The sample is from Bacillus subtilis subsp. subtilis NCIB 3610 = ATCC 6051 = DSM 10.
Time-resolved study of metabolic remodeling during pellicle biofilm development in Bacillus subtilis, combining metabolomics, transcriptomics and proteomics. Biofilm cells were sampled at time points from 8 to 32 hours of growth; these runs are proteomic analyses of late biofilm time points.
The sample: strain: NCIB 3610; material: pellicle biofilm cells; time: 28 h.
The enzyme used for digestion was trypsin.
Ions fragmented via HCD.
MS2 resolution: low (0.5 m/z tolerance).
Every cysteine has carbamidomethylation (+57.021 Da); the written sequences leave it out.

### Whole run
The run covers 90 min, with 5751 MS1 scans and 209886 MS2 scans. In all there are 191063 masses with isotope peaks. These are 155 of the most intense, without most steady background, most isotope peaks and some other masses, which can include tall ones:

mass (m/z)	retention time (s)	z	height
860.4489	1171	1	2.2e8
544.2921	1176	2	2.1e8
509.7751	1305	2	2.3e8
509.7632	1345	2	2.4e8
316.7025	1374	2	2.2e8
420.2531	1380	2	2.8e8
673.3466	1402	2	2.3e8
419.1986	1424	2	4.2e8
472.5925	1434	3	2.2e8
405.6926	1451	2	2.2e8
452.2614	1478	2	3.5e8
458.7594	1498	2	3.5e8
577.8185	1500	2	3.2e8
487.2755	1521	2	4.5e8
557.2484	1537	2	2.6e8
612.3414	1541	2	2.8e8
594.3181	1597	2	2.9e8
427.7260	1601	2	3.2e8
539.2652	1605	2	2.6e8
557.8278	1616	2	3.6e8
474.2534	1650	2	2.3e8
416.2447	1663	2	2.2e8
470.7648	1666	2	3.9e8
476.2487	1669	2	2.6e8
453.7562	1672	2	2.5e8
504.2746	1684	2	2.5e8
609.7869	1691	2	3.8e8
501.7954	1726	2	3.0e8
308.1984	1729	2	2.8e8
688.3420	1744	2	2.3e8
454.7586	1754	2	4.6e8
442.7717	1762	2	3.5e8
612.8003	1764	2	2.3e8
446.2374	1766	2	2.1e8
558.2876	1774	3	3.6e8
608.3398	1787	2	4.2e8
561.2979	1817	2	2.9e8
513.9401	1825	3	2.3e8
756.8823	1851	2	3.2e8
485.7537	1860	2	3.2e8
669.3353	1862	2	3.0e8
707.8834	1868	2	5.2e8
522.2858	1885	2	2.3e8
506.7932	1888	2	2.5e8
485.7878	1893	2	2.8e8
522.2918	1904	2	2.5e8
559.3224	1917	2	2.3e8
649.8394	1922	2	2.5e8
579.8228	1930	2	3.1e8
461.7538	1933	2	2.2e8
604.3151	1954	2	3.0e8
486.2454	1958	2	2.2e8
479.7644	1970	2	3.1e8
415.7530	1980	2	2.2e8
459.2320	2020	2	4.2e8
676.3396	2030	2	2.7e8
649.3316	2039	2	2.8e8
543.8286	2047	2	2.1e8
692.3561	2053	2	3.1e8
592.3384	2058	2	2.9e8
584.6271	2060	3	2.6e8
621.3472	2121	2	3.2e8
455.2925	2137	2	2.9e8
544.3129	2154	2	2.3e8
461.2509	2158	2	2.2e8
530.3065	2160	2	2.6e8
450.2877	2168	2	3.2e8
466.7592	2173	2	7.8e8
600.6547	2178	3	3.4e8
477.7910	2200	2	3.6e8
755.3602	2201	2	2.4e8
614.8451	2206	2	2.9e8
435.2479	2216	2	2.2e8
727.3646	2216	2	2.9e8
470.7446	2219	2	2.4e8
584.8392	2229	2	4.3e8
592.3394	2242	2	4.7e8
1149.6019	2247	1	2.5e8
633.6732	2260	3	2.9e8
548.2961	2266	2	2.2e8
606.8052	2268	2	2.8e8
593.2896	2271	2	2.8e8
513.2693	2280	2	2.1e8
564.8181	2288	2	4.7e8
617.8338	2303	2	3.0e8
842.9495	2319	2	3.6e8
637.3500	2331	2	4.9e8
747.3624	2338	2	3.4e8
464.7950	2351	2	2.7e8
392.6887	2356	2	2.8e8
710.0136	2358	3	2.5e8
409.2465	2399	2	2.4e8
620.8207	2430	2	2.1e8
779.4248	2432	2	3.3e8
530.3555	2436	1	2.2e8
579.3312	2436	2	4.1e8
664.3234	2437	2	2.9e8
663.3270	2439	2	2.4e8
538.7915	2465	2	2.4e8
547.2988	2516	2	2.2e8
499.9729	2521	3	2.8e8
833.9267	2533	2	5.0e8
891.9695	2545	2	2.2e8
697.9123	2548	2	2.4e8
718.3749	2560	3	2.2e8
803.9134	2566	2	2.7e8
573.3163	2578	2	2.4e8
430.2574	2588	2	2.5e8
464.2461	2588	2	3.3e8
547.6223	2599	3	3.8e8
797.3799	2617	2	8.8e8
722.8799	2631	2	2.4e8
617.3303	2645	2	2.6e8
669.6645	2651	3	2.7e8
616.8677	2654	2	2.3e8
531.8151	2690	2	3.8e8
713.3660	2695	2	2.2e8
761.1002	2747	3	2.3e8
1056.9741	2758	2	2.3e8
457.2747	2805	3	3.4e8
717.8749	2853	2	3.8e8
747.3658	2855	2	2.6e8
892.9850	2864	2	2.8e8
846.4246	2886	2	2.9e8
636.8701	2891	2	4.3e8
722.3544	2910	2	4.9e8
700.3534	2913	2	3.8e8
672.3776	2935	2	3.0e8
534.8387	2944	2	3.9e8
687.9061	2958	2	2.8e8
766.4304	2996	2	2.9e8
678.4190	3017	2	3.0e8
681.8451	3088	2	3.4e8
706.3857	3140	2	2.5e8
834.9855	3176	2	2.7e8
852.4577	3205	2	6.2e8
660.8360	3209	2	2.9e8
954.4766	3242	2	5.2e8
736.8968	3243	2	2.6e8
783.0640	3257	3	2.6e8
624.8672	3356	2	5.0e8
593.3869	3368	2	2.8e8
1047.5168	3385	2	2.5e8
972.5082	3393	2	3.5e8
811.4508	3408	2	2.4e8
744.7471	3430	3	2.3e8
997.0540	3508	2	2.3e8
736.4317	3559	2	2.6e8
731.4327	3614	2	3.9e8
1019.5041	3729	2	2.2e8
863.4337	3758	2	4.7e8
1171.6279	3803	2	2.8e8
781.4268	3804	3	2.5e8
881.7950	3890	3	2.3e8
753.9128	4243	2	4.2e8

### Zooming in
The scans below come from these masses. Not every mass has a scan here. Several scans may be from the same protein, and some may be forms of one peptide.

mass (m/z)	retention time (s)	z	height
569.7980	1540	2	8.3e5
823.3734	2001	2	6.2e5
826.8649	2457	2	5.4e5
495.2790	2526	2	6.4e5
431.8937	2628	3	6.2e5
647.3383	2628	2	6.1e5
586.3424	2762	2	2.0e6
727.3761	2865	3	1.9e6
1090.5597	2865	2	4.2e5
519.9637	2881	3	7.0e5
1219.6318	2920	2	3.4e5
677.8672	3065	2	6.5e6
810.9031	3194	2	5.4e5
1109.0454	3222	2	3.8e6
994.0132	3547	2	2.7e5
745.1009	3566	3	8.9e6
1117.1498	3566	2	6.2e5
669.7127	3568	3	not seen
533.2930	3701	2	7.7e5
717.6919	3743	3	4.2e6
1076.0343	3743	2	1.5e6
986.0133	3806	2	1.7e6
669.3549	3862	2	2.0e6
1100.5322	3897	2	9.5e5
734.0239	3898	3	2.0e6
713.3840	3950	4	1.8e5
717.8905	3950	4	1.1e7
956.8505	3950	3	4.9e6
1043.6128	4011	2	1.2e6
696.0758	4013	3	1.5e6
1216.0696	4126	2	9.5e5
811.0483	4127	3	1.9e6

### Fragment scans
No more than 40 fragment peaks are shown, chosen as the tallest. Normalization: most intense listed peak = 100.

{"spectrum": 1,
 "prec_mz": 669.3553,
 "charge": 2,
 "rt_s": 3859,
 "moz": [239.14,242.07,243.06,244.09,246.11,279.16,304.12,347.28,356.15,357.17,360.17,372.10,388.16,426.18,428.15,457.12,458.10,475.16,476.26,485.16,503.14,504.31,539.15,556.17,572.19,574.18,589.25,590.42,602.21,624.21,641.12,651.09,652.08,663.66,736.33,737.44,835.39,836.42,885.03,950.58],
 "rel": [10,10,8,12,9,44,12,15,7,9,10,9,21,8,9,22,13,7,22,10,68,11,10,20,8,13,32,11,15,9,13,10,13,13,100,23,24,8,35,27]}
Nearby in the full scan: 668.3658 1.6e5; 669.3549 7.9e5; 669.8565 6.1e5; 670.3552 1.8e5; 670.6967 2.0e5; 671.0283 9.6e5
Peak identities:
246.11,y2 +VK
347.28,y3 +T
476.26,y4 +E
589.25,y5 +I
736.33,y6 +F
835.39,y7 +V
950.58,y8 +D
388.16,b3 +[-17.0265]-QLY
503.14,b4 +D
602.21,b5 +V
485.16,b4-H2O
360.17,a3
475.16,a4
574.18,a5
504.31,b4 isotope
590.42,y5 isotope
737.44,y6 isotope
836.42,y7 isotope
Putative IDs:
1. [-17.0265]-QLYDVFIETVK | 0.99

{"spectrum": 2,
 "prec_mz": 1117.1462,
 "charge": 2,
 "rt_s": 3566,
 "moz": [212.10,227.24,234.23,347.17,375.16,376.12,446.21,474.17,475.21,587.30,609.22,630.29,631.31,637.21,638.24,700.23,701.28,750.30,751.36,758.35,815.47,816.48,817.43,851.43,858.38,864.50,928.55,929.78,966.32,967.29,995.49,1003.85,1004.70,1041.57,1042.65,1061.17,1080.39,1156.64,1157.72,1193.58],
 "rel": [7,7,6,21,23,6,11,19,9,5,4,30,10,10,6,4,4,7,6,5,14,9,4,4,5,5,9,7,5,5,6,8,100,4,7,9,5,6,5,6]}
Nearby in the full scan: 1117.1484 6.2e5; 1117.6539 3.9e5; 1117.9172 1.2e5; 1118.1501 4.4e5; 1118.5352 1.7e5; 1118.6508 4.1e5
Peak identities:
234.23,y2 +SK
347.17,y3 +L
446.21,y4 +V
630.29,y6 +PS
758.35,y7 +K
815.47,y8 +G
928.55,y9 +L
1041.57,y10 +I
1156.64,y11 +D
227.24,b2 +IL
700.23,b7
631.31,y6 isotope
816.48,y8 isotope
1157.72,y11 isotope
Putative IDs:
1. ILPGGYVYLTDILGKPSVLSK | 0.99

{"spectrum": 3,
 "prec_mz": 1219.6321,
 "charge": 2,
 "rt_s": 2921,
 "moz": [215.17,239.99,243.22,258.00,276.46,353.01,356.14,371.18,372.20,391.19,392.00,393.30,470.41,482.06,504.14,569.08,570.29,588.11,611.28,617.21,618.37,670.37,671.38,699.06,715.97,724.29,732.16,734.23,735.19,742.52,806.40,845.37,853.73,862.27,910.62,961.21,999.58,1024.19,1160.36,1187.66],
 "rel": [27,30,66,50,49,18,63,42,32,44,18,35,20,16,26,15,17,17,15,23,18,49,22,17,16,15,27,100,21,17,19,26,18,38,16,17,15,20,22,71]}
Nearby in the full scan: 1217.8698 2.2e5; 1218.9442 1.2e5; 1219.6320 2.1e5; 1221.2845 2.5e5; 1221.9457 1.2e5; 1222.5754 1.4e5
Peak identities:
391.19,y3 +DEK
504.14,y4 +I
617.21,y5 +L
732.16,y6 +D
845.37,y7 +L
258.00,b2 +EK
371.18,b3 +L
742.52,b6 +EEI
999.58,b8 +QE
1024.19,b17++
239.99,b2-H2O
353.01,b3-H2O
482.06,b4-H2O
611.28,b5-H2O
724.29,b6-H2O
Putative IDs:
1. EKLEEIQETLNHQLDLIDEK isolated at M+1 | 0.99

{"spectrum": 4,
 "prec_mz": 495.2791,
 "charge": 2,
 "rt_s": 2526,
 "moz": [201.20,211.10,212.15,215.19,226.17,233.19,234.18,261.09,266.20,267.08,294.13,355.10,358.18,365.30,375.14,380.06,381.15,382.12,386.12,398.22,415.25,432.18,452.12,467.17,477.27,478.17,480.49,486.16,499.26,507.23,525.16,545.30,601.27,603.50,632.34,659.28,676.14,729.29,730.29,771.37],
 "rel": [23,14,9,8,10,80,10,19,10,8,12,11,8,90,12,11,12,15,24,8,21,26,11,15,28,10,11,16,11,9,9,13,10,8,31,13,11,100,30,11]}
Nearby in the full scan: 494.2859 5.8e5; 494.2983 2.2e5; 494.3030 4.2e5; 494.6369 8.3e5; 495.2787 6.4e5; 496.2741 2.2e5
Peak identities:
375.14,y3 +PMK
432.18,y4 +G
545.30,y5 +I
632.34,y6 +S
729.29,y7 +P
365.30,y7++
261.09,b2 +FL
358.18,b3 +P
233.19,a2
486.16,p-H2O++
730.29,y7 isotope
Putative IDs:
1. FLPSIGPMK | 0.99

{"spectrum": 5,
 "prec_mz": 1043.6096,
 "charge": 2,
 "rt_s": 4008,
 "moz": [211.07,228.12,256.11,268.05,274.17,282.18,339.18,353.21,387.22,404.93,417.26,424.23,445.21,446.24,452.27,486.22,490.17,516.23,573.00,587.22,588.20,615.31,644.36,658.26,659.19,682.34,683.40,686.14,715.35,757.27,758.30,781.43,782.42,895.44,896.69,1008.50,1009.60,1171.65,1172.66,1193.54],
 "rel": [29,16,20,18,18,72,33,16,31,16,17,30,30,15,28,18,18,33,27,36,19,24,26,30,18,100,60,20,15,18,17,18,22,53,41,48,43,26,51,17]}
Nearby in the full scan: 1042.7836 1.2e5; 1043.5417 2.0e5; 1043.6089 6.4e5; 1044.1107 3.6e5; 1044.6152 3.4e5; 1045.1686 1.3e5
Peak identities:
274.17,y2 +VR
387.22,y3 +I
486.22,y4 +V
682.34,y6 +PV
781.43,y7 +V
895.44,y8 +N
1008.50,y9 +L
1171.65,y10 +Y
268.05,b3 +GIP
452.27,b5 +LA
615.31,b6 +Y
757.27,b8 +AA
256.11,y2-H2O
353.21,a4
424.23,a5
587.22,a6
658.26,a7
Putative IDs:
1. GIPLAYAAASYLNVPVVIVR | 0.99

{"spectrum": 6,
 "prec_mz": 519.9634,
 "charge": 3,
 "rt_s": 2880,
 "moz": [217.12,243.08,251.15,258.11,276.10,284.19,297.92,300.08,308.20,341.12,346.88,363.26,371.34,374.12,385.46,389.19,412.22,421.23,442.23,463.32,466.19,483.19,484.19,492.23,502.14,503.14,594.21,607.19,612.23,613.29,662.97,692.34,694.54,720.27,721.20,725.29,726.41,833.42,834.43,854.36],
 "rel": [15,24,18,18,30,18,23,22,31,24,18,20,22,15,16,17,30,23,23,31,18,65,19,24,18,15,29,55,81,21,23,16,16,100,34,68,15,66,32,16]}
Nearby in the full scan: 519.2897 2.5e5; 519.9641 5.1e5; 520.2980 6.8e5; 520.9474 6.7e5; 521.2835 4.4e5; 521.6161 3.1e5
Peak identities:
284.19,y2 +HK
341.12,y3 +G
412.22,y4 +A
483.19,y5 +A
612.23,y6 +E
725.29,y7 +L
363.26,y7++
694.54,y13++
463.32,y13+++
308.20,b3 +AVH
421.23,b4 +L
492.23,b5 +A
607.19,b6 +D
720.27,b7 +L
833.42,b8 +L
466.19,y5-NH3
594.21,y6-H2O
484.19,y5 isotope
613.29,y6 isotope
721.20,b7 isotope
726.41,y7 isotope
834.43,b8 isotope
Putative IDs:
1. AVHLADLLLEAAGHK | 0.99

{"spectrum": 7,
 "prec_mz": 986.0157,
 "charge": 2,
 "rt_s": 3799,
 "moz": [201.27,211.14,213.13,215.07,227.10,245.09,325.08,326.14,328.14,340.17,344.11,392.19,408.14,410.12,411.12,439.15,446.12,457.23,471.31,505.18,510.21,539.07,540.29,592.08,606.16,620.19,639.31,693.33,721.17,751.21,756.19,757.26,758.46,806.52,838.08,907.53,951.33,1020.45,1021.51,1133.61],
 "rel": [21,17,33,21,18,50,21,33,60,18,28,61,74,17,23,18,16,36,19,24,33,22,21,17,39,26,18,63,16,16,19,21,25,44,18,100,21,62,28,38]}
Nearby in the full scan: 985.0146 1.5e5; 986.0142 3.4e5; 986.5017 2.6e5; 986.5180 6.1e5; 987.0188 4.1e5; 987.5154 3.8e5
Peak identities:
392.19,y3 +NMK
505.18,y4 +I
606.16,y5 +T
693.33,y6 +S
806.52,y7 +L
907.53,y8 +T
1020.45,y9 +L
1133.61,y10 +L
213.13,b2 +LV
328.14,b3 +D
457.23,b4 +E
620.19,b5 +Y
751.21,b6 +M
951.33,b8 +SL
439.15,b4-H2O
1021.51,y9 isotope
Putative IDs:
1. LVDEYMSLLTLSTINMK | 0.99

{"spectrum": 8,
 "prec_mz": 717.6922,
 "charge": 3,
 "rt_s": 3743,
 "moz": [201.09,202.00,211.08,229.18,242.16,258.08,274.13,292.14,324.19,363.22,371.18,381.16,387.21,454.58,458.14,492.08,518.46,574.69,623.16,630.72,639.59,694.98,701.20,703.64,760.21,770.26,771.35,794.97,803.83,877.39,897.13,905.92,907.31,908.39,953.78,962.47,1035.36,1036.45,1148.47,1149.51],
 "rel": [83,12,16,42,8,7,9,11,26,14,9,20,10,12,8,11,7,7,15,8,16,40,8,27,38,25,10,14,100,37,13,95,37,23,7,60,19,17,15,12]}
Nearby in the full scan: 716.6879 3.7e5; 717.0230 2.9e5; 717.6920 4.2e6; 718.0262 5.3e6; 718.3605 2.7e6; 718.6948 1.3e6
Peak identities:
363.22,y3 +TSR
492.08,y4 +E
623.16,y5 +M
770.26,y6 +F
907.31,y7 +H
454.58,y7++
1035.36,y8 +Q
518.46,y8++
1148.47,y9 +L
574.69,y9++
639.59,y10++ +E
703.64,y11++ +Q
760.21,y12++ +L
803.83,y13++ +S
877.39,y14++ +F
905.92,y15++ +G
962.47,y16++ +L
229.18,b2 +EV
211.08,b2-H2O
324.19,b3-H2O
381.16,b4-H2O
201.09,a2
371.18,a4
771.35,y6 isotope
908.39,y7 isotope
1149.51,y9 isotope
Putative IDs:
1. EVLGFSLQELQHFMETSR | 0.99

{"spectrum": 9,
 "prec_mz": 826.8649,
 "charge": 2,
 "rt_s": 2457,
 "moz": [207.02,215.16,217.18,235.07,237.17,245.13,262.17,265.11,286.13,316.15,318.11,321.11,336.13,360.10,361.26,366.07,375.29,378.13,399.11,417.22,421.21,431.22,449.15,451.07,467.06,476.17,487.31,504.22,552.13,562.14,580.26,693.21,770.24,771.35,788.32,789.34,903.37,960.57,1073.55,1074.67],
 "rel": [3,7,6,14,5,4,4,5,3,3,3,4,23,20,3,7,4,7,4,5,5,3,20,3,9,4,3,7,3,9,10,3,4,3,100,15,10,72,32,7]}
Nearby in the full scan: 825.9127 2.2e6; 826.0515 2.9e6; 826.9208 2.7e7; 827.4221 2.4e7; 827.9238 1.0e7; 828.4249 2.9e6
Peak identities:
580.26,y4
693.21,y5 +L
286.13,b2 +ER
417.22,b3 +M
360.10,b6++ +DEG
960.57,b8 +EL
1073.55,b9 +L
449.15,y3-NH3
562.14,y4-H2O
399.11,b3-H2O
504.22,a4
1074.67,b9 isotope
Putative IDs:
1. ERMDEGELLNCMR | 0.90

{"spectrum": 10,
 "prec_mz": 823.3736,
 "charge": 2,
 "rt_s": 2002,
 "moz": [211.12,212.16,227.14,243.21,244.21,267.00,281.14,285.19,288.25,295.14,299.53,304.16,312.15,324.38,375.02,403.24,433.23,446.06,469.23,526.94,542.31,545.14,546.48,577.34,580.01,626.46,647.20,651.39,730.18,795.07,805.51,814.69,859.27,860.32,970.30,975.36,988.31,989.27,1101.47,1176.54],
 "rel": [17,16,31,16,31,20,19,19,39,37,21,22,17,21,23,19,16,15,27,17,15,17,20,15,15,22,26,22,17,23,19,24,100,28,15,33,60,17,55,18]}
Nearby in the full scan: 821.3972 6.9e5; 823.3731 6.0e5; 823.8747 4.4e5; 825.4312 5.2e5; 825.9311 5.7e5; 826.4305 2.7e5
Peak identities:
304.16,y2 +ER
403.24,y3 +V
647.20,y5 +ED
859.27,y7 +PD
988.31,y8 +E
1101.47,y9 +I
545.14,b6
970.30,y8-H2O
860.32,y7 isotope
989.27,y8 isotope
Putative IDs:
1. AVADGMIEPDEDVER | 0.90

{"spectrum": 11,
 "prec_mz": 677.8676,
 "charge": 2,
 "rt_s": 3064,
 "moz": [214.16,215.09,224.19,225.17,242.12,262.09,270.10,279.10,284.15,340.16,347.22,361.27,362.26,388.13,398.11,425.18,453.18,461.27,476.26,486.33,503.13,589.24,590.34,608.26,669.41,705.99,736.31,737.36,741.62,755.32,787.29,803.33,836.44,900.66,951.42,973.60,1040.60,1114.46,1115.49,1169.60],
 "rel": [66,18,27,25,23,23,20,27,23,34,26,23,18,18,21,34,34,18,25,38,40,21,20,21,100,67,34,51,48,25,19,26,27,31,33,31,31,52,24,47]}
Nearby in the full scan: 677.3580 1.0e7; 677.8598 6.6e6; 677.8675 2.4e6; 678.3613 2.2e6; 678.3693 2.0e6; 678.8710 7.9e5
Compared with scan 1, the neutral mass is about 17.02 Da heavier. Shared peaks include that scan's y3, y4, y5 and y6.
Peak identities:
347.22,y3 +TVK
476.26,y4 +E
589.24,y5 +I
736.31,y6 +F
242.12,b2 +QL
224.19,b2-H2O
388.13,b3-NH3
503.13,b4-NH3
214.16,a2
Putative IDs:
1. QLYDVFIETVK | 0.99

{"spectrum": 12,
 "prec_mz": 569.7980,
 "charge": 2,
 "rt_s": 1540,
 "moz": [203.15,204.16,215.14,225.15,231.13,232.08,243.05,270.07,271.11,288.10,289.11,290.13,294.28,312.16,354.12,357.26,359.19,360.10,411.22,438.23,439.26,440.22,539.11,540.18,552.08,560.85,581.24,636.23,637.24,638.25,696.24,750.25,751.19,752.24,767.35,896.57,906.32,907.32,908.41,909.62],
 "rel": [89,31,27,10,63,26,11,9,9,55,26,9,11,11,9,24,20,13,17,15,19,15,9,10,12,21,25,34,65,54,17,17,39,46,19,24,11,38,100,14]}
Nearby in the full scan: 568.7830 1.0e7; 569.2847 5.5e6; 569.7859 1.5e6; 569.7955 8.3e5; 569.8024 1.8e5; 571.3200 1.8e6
Peak identities:
312.16,y2 +HR
411.22,y3 +V
581.24,y5 +GI
696.24,y6 +D
767.35,y7 +A
896.57,y8 +E
243.05,b2 +EL
750.25,y7-NH3
225.15,b2-H2O
354.12,b3-H2O
540.18,b5-H2O
215.14,a2
560.85,p-H2O++
Putative IDs:
1. ELEADGIVHR | 0.99

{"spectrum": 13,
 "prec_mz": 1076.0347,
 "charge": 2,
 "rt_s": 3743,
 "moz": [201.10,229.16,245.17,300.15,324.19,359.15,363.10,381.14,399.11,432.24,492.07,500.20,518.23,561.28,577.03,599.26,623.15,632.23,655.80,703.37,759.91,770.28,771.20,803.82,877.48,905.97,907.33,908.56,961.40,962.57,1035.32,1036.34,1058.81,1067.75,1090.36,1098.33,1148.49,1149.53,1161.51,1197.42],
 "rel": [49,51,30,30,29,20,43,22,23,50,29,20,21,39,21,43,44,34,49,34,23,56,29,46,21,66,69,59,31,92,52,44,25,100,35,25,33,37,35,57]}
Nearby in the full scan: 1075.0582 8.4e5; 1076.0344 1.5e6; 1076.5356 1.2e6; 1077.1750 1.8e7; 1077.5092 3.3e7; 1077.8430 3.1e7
The same neutral mass as scan 8, at another charge and at about the same time. Shared peaks include that scan's y5, y6, y7, y8, y9, y11++, y12++ and y13++.
Peak identities:
363.10,y3 +TSR
492.07,y4 +E
623.15,y5 +M
770.28,y6 +F
907.33,y7 +H
1035.32,y8 +Q
1148.49,y9 +L
703.37,y11++ +QE
759.91,y12++ +L
803.82,y13++ +S
229.16,b2 +EV
399.11,b4 +LG
324.19,b3-H2O
381.14,b4-H2O
201.10,a2
518.23,a5
771.20,y6 isotope
Putative IDs:
1. EVLGFSLQELQHFMETSR | 0.99

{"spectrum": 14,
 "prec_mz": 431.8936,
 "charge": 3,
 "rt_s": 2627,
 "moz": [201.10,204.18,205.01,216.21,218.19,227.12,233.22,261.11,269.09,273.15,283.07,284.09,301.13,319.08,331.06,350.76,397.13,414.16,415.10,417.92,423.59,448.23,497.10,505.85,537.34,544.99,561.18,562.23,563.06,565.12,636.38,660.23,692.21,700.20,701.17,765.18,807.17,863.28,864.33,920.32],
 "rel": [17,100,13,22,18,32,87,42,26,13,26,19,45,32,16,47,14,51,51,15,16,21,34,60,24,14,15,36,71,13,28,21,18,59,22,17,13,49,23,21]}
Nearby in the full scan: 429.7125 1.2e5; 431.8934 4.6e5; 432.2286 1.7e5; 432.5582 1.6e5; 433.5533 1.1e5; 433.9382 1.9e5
Peak identities:
204.18,y2 +GK
319.08,y3 +D
563.06,y5 +MI
700.20,y6 +H
350.76,y6++
863.28,y7 +Y
505.85,y8++ +F
562.23,y9++ +L
273.15,y5-H2O++
565.12,b10-H2O++
701.17,y6 isotope
864.33,y7 isotope
Putative IDs:
1. GILFYHMIDGK | 0.99

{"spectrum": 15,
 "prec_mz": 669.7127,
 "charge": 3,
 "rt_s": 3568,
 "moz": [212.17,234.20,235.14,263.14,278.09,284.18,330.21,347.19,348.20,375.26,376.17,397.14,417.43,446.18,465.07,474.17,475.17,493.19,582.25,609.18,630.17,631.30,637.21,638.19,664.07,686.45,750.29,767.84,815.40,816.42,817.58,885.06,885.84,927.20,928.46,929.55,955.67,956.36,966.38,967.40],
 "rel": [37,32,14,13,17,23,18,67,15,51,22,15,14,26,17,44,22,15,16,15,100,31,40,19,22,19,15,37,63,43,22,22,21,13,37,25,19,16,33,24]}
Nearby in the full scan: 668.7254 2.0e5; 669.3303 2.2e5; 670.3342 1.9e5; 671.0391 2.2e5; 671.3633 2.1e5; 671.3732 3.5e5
Compared with scan 2, the neutral mass is about 226.16 Da lighter. Shared peaks include that scan's y2, y3, y4, y6, y8 and y9. Moved by the same mass: scan 2's b7 to 474.17 (b5 here).
Peak identities:
234.20,y2 +SK
347.19,y3 +L
446.18,y4 +V
630.17,y6 +PS
815.40,y8 +GK
928.46,y9 +L
465.07,y9++
767.84,y14++
927.20,y17++ +GYV
955.67,y18++ +G
212.17,b3 +PGG
474.17,b5 +YV
637.21,b6 +Y
750.29,b7 +L
966.38,b9 +TD
330.21,y3-NH3
631.30,y6 isotope
638.19,b6 isotope
816.42,y8 isotope
929.55,y9 isotope
967.40,b9 isotope
Putative IDs:
1. PGGYVYLTDILGKPSVLSK | 0.99

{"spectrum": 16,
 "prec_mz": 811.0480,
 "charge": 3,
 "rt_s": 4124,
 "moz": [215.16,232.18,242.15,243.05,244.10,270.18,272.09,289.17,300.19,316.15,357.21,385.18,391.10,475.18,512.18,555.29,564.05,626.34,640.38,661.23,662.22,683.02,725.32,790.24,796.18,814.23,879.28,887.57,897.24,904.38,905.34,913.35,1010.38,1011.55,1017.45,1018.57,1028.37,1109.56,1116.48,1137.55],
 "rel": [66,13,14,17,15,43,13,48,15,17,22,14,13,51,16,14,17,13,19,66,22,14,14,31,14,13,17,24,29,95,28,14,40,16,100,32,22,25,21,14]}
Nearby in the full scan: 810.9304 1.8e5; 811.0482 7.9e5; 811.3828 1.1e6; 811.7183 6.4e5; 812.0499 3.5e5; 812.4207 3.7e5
Peak identities:
232.18,y2 +GR
289.17,y3 +G
475.18,y4 +W
661.23,y5 +W
790.24,y6 +E
904.38,y7 +N
1017.45,y8 +L
1116.48,y9 +V
215.16,b2 +TI
316.15,b3 +T
897.24,b8
1028.37,b9 +M
272.09,y3-NH3
385.18,b4-H2O
879.28,b8-H2O
1010.38,b9-H2O
555.29,b10-H2O++
662.22,y5 isotope
905.34,y7 isotope
1011.55,b9-H2O isotope
1018.57,y8 isotope
Putative IDs:
1. TITSSDYEMVTSVLNEWWGGR | 0.99

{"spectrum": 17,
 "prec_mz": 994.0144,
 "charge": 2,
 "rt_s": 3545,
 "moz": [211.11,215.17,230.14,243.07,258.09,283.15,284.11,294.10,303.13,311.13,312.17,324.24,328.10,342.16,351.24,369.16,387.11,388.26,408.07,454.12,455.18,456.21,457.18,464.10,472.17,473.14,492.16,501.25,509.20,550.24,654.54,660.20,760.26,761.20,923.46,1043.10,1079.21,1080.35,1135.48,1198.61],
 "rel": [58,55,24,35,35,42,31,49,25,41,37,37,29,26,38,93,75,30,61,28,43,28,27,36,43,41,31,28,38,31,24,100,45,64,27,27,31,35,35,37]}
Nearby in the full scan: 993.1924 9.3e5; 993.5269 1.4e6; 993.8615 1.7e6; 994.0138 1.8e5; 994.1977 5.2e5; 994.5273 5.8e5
Relative to scan 7, this peptide measures about 16.00 Da heavier. Shared peaks include scan 7's b3. Shifted by that mass: scan 7's y3 to 408.07, y8 to 923.46.
Peak identities:
294.10,y2 +M[+15.9949]K
408.07,y3 +N
923.46,y8
328.10,b3 +LVD
Putative IDs:
1. LVDEYMSLLTLSTINM[+15.9949]K | 0.90

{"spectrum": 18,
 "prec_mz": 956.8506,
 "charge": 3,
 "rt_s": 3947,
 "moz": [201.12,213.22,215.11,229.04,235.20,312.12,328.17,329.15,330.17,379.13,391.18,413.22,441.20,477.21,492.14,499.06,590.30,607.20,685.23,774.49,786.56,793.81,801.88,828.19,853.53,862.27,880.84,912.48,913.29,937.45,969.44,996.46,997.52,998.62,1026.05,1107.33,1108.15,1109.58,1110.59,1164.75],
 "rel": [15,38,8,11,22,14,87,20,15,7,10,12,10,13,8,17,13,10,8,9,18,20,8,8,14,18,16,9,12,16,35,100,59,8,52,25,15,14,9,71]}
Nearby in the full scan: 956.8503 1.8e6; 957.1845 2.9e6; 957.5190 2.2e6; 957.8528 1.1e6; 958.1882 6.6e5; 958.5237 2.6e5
Peak identities:
391.18,y3 +SER
685.23,y5 +FF
996.46,y8 +PLT
1109.58,y9 +I
793.81,y13++
862.27,y14++ +H
912.48,y15++ +T
969.44,y16++ +L
1026.05,y17++ +L
1107.33,y18++ +Y
213.22,b2 +LV
328.17,b3 +D
441.20,b4 +L
937.45,b16++
413.22,a4
997.52,y8 isotope
1110.59,y9 isotope
Putative IDs:
1. LVDLTNYLLTHPHELIPLTFFSER | 0.99

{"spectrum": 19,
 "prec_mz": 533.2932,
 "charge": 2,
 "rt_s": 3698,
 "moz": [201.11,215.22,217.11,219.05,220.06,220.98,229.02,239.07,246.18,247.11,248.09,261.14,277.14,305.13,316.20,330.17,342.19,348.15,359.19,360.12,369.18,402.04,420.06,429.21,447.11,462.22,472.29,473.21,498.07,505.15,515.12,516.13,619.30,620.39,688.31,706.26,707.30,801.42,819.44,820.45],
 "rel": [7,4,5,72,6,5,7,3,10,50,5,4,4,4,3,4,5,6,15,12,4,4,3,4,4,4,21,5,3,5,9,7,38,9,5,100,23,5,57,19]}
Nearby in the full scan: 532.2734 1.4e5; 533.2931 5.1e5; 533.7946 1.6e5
Peak identities:
246.18,y2 +AR
359.19,y3 +L
472.29,y4 +L
619.30,y5 +F
706.26,y6 +S
819.44,y7 +L
247.11,b2 +DM
360.12,b3 +L
447.11,b4 +S
688.31,y6-H2O
801.42,y7-H2O
429.21,b4-H2O
219.05,a2
473.21,y4 isotope
620.39,y5 isotope
Putative IDs:
1. DMLSFLLAR | 0.90
2. DMLSFLIAR | 0.10
These differ only by I and L, which have the same mass.

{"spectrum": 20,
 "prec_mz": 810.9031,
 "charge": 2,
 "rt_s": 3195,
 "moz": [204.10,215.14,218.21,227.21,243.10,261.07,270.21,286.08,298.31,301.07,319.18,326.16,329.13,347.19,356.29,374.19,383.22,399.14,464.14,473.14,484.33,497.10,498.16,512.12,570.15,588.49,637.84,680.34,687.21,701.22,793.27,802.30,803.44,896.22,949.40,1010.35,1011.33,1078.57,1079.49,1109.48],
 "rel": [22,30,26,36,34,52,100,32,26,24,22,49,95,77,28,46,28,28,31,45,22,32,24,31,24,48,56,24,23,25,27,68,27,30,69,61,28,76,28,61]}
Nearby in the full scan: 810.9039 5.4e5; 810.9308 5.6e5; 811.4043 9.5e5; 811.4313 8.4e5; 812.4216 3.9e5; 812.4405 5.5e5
Peak identities:
204.10,y2 +GK
261.07,y3 +G
374.19,y4 +I
473.14,y5 +V
588.49,y6 +D
701.22,y7 +L
949.40,y9 +FT
1078.57,y10 +E
637.84,y12++ +PV
347.19,b3 +EGC
243.10,y3-H2O
356.29,y4-H2O
570.15,y6-H2O
329.13,b3-H2O
319.18,a3
1079.49,y10 isotope
Putative IDs:
1. EGCPVEFTLDVIGGK | 0.99

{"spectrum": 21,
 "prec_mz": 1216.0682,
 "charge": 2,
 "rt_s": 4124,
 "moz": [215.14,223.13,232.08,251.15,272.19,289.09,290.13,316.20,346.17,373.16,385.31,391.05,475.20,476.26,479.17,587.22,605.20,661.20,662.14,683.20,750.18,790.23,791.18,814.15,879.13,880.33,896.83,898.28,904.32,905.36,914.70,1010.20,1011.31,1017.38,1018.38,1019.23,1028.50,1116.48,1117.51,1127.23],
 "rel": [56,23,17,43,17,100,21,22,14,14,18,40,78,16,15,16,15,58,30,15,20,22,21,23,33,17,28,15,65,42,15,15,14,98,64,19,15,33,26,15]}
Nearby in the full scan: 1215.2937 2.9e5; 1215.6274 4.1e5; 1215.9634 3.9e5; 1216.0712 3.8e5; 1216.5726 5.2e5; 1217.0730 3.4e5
The same neutral mass as scan 16, at another charge and at about the same time. Shared peaks include scan 16's y2, y3, y4, y5, y6, y7, y8 and y9.
Peak identities:
232.08,y2 +GR
289.09,y3 +G
475.20,y4 +W
661.20,y5 +W
790.23,y6 +E
904.32,y7 +N
1017.38,y8 +L
1116.48,y9 +V
215.14,b2 +TI
316.20,b3 +T
605.20,b6 +SSD
1028.50,b9 +YEM
587.22,b6-H2O
750.18,b7-H2O
1010.20,b9-H2O
476.26,y4 isotope
662.14,y5 isotope
905.36,y7 isotope
1018.38,y8 isotope
1117.51,y9 isotope
Putative IDs:
1. TITSSDYEMVTSVLNEWWGGR | 0.99

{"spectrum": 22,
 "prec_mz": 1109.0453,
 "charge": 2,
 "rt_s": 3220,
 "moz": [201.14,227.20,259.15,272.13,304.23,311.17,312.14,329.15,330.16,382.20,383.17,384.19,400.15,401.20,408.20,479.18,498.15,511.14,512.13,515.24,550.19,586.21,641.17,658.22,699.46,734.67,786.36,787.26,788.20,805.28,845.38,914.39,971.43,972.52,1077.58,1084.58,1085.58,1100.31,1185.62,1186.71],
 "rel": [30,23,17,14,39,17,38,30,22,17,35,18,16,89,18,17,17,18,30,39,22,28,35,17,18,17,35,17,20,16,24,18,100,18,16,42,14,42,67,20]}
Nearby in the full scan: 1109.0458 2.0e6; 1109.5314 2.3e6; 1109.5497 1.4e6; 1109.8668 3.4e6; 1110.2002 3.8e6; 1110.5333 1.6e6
Peak identities:
304.23,y2 +ER
401.20,y3 +P
515.24,y4 +N
586.21,y5 +A
699.46,y6 +L
786.36,y7 +S
914.39,y8 +Q
971.43,y9 +G
1084.58,y10 +L
1185.62,y11 +T
845.38,y15++
329.15,b3 +QAE
400.15,b4 +A
658.22,b6 +EE
805.28,b7 +F
498.15,y4-NH3
311.17,b3-H2O
312.14,b3-NH3
382.20,b4-H2O
383.17,b4-NH3
511.14,b5-H2O
512.13,b5-NH3
641.17,b6-NH3
788.20,b7-NH3
1100.31,p-H2O++
972.52,y9 isotope
1085.58,y10 isotope
1186.71,y11 isotope
Putative IDs:
1. QAEAEEFVQTLGQSLANPER | 0.99

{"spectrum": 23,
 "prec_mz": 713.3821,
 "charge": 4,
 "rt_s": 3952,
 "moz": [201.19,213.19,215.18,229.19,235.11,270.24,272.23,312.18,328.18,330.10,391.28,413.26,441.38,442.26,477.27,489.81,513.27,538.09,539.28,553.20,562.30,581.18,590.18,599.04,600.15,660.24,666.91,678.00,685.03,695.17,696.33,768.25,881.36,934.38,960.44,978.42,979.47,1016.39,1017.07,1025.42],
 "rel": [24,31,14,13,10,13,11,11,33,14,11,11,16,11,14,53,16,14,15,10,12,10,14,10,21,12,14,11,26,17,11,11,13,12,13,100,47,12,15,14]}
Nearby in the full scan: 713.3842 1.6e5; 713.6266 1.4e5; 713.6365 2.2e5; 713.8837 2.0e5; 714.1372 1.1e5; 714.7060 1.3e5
Compared with scan 18, the neutral mass is about 18.03 Da lighter. The peaks in common include scan 18's b2, b3, y3 and y5. Moved by the same mass: that scan's y8 to 978.42.
Peak identities:
391.28,y3 +SER
538.09,y4 +F
685.03,y5 +F
768.25,y6 +T[-18.0106]
881.36,y7 +L
978.42,y8 +P
489.81,y8++
1016.39,y17++
213.19,b2 +LV
328.18,b3 +D
695.17,b18+++
441.38,b4 or y7++
960.44,y8-H2O or y16++
979.47,y8 isotope
Putative IDs:
1. LVDLTNYLLTHPHELIPLT[-18.0106]FFSER | 0.85

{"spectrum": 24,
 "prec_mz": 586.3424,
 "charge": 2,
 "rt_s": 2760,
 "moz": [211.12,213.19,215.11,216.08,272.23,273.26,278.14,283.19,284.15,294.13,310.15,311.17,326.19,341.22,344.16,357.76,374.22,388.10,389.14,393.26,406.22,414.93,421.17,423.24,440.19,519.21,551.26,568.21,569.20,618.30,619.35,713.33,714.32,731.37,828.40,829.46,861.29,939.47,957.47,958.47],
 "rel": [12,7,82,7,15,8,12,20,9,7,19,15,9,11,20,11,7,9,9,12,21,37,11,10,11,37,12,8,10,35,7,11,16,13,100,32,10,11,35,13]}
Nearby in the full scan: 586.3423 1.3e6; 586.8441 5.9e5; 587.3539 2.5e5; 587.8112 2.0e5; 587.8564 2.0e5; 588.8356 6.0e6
Peak identities:
278.14,y2 +MK
406.22,y3 +Q
519.21,y4 +L
618.30,y5 +V
731.37,y6 +I
828.40,y7 +P
414.93,y7++
957.47,y8 +E
215.11,b2 +TL
344.16,b3 +E
388.10,y3-H2O
389.14,y3-NH3
714.32,y6-NH3
939.47,y8-H2O
326.19,b3-H2O
423.24,b4-H2O
619.35,y5 isotope
829.46,y7 isotope
958.47,y8 isotope
Putative IDs:
1. TLEPIVLQMK | 0.99

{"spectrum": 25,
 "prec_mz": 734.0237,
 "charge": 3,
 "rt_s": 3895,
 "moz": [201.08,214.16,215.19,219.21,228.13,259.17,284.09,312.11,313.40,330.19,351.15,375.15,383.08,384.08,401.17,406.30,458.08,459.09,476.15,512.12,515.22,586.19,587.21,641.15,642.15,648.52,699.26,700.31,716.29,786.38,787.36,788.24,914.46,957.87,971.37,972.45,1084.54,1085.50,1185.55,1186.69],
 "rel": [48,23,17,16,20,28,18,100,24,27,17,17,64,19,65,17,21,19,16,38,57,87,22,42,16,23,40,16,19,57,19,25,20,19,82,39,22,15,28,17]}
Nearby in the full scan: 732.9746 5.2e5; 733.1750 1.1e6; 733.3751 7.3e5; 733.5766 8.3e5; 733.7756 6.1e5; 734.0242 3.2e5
Relative to scan 22, the neutral mass is about 17.03 Da lighter. Shared peaks include scan 22's y4, y5, y6, y7, y8, y9, y10 and y11. Moved by the same mass: scan 22's b3 to 312.11, b4 to 383.08, b6 to 641.15, b7 to 788.24.
Peak identities:
401.17,y3 +PER
201.08,y3++
515.22,y4 +N
586.19,y5 +A
699.26,y6 +L
786.38,y7 +S
914.46,y8 +Q
971.37,y9 +G
1084.54,y10 +L
1185.55,y11 +T
312.11,b3 +[-17.0265]-QAE
383.08,b4 +A
512.12,b5 +E
641.15,b6 +E
788.24,b7 +F
648.52,y12-H2O++
284.09,a3
587.21,y5 isotope
642.15,b6 isotope
700.31,y6 isotope
787.36,y7 isotope
972.45,y9 isotope
1085.50,y10 isotope
1186.69,y11 isotope
Putative IDs:
1. [-17.0265]-QAEAEEFVQTLGQSLANPER | 0.99

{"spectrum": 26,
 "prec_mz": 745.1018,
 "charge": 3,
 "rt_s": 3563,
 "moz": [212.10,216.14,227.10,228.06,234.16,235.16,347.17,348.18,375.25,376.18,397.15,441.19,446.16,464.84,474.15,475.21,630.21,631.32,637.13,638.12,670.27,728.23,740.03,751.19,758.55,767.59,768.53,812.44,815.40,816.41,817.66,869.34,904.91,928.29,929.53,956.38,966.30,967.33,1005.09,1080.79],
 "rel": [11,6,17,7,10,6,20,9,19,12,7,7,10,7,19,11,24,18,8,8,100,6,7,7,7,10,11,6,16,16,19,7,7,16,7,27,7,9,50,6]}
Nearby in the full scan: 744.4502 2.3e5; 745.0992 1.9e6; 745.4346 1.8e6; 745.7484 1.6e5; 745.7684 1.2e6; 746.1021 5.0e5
The same neutral mass as scan 2, in a different charge state and at about the same time. Shared peaks include that scan's b2, y2, y3, y4, y6, y8 and y9.
Peak identities:
234.16,y2 +SK
347.17,y3 +L
446.16,y4 +V
630.21,y6 +PS
815.40,y8 +GK
928.29,y9 +L
464.84,y9++
767.59,y14++
227.10,b2 +IL
216.14,y2-H2O
Putative IDs:
1. ILPGGYVYLTDILGKPSVLSK | 0.90

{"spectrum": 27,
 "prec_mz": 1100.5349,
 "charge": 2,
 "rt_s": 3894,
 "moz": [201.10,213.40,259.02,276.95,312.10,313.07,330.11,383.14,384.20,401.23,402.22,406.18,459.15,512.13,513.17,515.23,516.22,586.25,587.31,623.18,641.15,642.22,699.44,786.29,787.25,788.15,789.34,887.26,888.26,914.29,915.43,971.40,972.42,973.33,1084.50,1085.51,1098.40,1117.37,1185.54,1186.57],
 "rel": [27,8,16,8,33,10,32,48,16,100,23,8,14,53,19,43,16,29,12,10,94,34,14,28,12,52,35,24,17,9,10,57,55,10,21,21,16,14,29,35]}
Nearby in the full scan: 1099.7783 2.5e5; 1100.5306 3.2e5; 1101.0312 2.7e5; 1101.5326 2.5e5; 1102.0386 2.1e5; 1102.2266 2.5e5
The same neutral mass as scan 25, in a different charge state and at about the same time. Recurring here: that scan's y4, y5, y6, y7, y8, y9, y10 and y11.
Peak identities:
401.23,y3 +PER
515.23,y4 +N
586.25,y5 +A
699.44,y6 +L
786.29,y7 +S
914.29,y8 +Q
971.40,y9 +G
1084.50,y10 +L
1185.54,y11 +T
312.10,b3 +[-17.0265]-QAE
383.14,b4 +A
512.13,b5 +E
641.15,b6 +E
788.15,b7 +F
887.26,b8 +V
623.18,b6-H2O
1098.40,b10-H2O
384.20,b4 isotope
402.22,y3 isotope
513.17,b5 isotope
516.22,y4 isotope
587.31,y5 isotope
642.22,b6 isotope
787.25,y7 isotope
Putative IDs:
1. [-17.0265]-QAEAEEFVQTLGQSLANPER | 0.99

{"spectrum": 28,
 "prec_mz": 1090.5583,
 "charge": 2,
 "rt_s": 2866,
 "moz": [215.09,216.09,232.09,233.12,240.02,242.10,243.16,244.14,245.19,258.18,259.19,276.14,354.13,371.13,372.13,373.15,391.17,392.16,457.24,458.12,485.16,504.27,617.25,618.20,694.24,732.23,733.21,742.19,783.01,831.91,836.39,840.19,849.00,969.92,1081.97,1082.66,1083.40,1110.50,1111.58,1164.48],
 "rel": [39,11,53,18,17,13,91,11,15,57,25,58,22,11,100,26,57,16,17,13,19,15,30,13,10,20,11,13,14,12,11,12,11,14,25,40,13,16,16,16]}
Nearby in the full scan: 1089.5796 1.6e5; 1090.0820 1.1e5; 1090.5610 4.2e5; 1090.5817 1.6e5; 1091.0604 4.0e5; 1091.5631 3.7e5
Peak identities:
276.14,y2 +EK
391.17,y3 +D
504.27,y4 +I
617.25,y5 +L
732.23,y6 +D
1110.50,y9 +HQL
969.92,y16++
243.16,b2 +LE
372.13,b3 +E
485.16,b4 +I
742.19,b6 +QE
354.13,b3-H2O
215.09,a2
457.24,a4
392.16,y3 isotope
618.20,y5 isotope
733.21,y6 isotope
Putative IDs:
1. LEEIQETLNHQLDLIDEK | 0.99

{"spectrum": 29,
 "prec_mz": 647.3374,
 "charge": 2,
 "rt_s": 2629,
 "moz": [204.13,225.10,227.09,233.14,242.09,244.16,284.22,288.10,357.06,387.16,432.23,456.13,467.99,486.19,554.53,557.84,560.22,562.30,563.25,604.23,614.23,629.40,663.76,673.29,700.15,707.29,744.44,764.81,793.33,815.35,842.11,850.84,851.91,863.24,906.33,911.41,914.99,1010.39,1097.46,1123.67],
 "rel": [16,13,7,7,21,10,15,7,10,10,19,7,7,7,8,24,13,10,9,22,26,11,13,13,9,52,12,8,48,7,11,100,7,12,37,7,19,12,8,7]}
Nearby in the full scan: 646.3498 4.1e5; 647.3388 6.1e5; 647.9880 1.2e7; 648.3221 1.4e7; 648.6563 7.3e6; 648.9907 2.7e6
The same neutral mass as scan 14, in a different charge state and at about the same time. The peaks in common include that scan's y2, y5 and y9++.
Peak identities:
204.13,y2 +GK
432.23,y4 +ID
563.25,y5 +M
1010.39,y8 +FYH
1123.67,y9 +L
562.30,y9++
284.22,b3 +GIL
Putative IDs:
1. GILFYHMIDGK | 0.90

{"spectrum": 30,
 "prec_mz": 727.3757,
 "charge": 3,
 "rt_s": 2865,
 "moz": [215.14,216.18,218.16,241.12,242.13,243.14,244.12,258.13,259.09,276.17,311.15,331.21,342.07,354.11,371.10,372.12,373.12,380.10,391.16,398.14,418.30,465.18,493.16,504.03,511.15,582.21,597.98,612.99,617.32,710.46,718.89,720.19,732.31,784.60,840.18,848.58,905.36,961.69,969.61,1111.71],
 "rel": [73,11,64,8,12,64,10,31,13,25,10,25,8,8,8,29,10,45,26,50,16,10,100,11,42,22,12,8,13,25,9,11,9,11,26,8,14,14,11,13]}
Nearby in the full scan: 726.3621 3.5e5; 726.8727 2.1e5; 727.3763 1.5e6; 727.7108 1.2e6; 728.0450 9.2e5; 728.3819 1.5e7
The same neutral mass as scan 28, in a different charge state and at about the same time. Recurring here: that scan's b2, b3, y2, y3, y5, y6 and y16++.
Peak identities:
276.17,y2 +EK
391.16,y3 +D
617.32,y5 +LI
732.31,y6 +D
371.10,y9+++ +HQL
612.99,y10++ +N
720.19,y12++ +TL
784.60,y13++ +E
848.58,y14++ +Q
905.36,y15++ +I
969.61,y16++ +E
243.14,b2 +LE
372.12,b3 +E
258.13,y2-H2O
354.11,b3-H2O
215.14,a2
Putative IDs:
1. LEEIQETLNHQLDLIDEK | 0.99

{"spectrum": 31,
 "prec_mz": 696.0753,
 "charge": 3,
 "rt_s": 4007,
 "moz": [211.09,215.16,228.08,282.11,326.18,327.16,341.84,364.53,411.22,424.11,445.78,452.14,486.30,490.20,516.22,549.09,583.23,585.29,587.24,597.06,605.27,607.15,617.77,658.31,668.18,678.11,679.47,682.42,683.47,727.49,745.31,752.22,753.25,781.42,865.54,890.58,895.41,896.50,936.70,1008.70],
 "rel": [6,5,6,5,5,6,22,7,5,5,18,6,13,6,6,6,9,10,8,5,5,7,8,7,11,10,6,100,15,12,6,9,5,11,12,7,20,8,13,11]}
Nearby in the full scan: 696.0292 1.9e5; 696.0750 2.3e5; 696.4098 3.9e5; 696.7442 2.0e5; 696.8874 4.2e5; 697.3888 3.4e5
Same neutral mass as scan 5, at another charge and at about the same time. Shared peaks include that scan's b5, y4, y6, y7, y8 and y9.
Peak identities:
486.30,y4
585.29,y5 +V
682.42,y6 +P
341.84,y6++
781.42,y7 +V
895.41,y8 +N
1008.70,y9 +L
452.14,b5
727.49,y14-H2O++
658.31,a7
587.24,b12-H2O++ or a6
683.47,y6 isotope
896.50,y8 isotope
Putative IDs:
1. GIPLAYAAASYLNVPVVIVR | 0.90

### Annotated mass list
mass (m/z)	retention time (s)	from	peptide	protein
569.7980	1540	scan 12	ELEADGIVHR	yybR
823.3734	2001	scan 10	AVADGMIEPDEDVER	glcF
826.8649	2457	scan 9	ERMDEGELLNCMR	glcF
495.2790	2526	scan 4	FLPSIGPMK	glcF
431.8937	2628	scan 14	GILFYHMIDGK	yybR
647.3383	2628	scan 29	GILFYHMIDGK	yybR
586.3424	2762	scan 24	TLEPIVLQMK	yybR
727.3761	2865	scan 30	LEEIQETLNHQLDLIDEK	yfmP
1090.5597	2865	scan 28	LEEIQETLNHQLDLIDEK	yfmP
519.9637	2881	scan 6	AVHLADLLLEAAGHK	glcF
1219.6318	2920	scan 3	EKLEEIQETLNHQLDLIDEK isolated at M+1	yfmP
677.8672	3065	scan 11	QLYDVFIETVK	yqjY
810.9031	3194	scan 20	EGCPVEFTLDVIGGK	yybR
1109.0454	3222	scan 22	QAEAEEFVQTLGQSLANPER	purR
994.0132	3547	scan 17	LVDEYMSLLTLSTINM[+15.9949]K	purR
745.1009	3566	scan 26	ILPGGYVYLTDILGKPSVLSK	purR
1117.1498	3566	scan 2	ILPGGYVYLTDILGKPSVLSK	purR
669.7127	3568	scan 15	PGGYVYLTDILGKPSVLSK	purR
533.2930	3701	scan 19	DMLSFLLAR	CatBsu (or a close relative)
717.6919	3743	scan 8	EVLGFSLQELQHFMETSR	yfmP
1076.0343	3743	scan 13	EVLGFSLQELQHFMETSR	yfmP
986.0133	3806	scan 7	LVDEYMSLLTLSTINMK	purR
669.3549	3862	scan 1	[-17.0265]-QLYDVFIETVK	yqjY
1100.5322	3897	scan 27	[-17.0265]-QAEAEEFVQTLGQSLANPER	purR
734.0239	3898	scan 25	[-17.0265]-QAEAEEFVQTLGQSLANPER	purR
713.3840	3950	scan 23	LVDLTNYLLTHPHELIPLT[-18.0106]FFSER	purR
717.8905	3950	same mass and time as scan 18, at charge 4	LVDLTNYLLTHPHELIPLTFFSER	purR
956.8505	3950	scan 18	LVDLTNYLLTHPHELIPLTFFSER	purR
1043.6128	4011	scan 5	GIPLAYAAASYLNVPVVIVR	purR
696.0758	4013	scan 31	GIPLAYAAASYLNVPVVIVR	purR
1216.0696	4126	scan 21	TITSSDYEMVTSVLNEWWGGR	yqjY
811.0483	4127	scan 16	TITSSDYEMVTSVLNEWWGGR	yqjY

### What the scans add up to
- Scans 1, 11, 16 and 21: 2 peptides of Uncharacterized protein YqjY (yqjY, P54562). These scans cover residues 5-25 and 87-97 of its 156 residues.
- Scans 2, 5, 7, 15, 17, 18, 22, 23, 25, 26, 27 and 31: 6 peptides of Purine biosynthesis transcriptional repressor PurR (purR, P37551). These scans cover residues 9-32, 77-117, 141-160 and 242-258 of its 285 residues.
- Scans 3, 8, 13, 28 and 30: 3 peptides of HTH-type transcriptional regulator YfmP (yfmP, O06474). These scans cover residues 58-75 and 95-114 of its 140 residues.
- Scans 4, 6, 9 and 10: 4 peptides of Probable glycolate oxidase iron-sulfur subunit (glcF, P94534). These scans cover residues 16-28, 59-73, 187-195 and 428-442 of its 444 residues.
- Scans 12, 14, 20, 24 and 29: 4 peptides of Uncharacterized HTH-type transcriptional regulator YybR (yybR, P37486). These scans cover residues 12-26, 29-39, 63-72 and 92-101 of its 125 residues.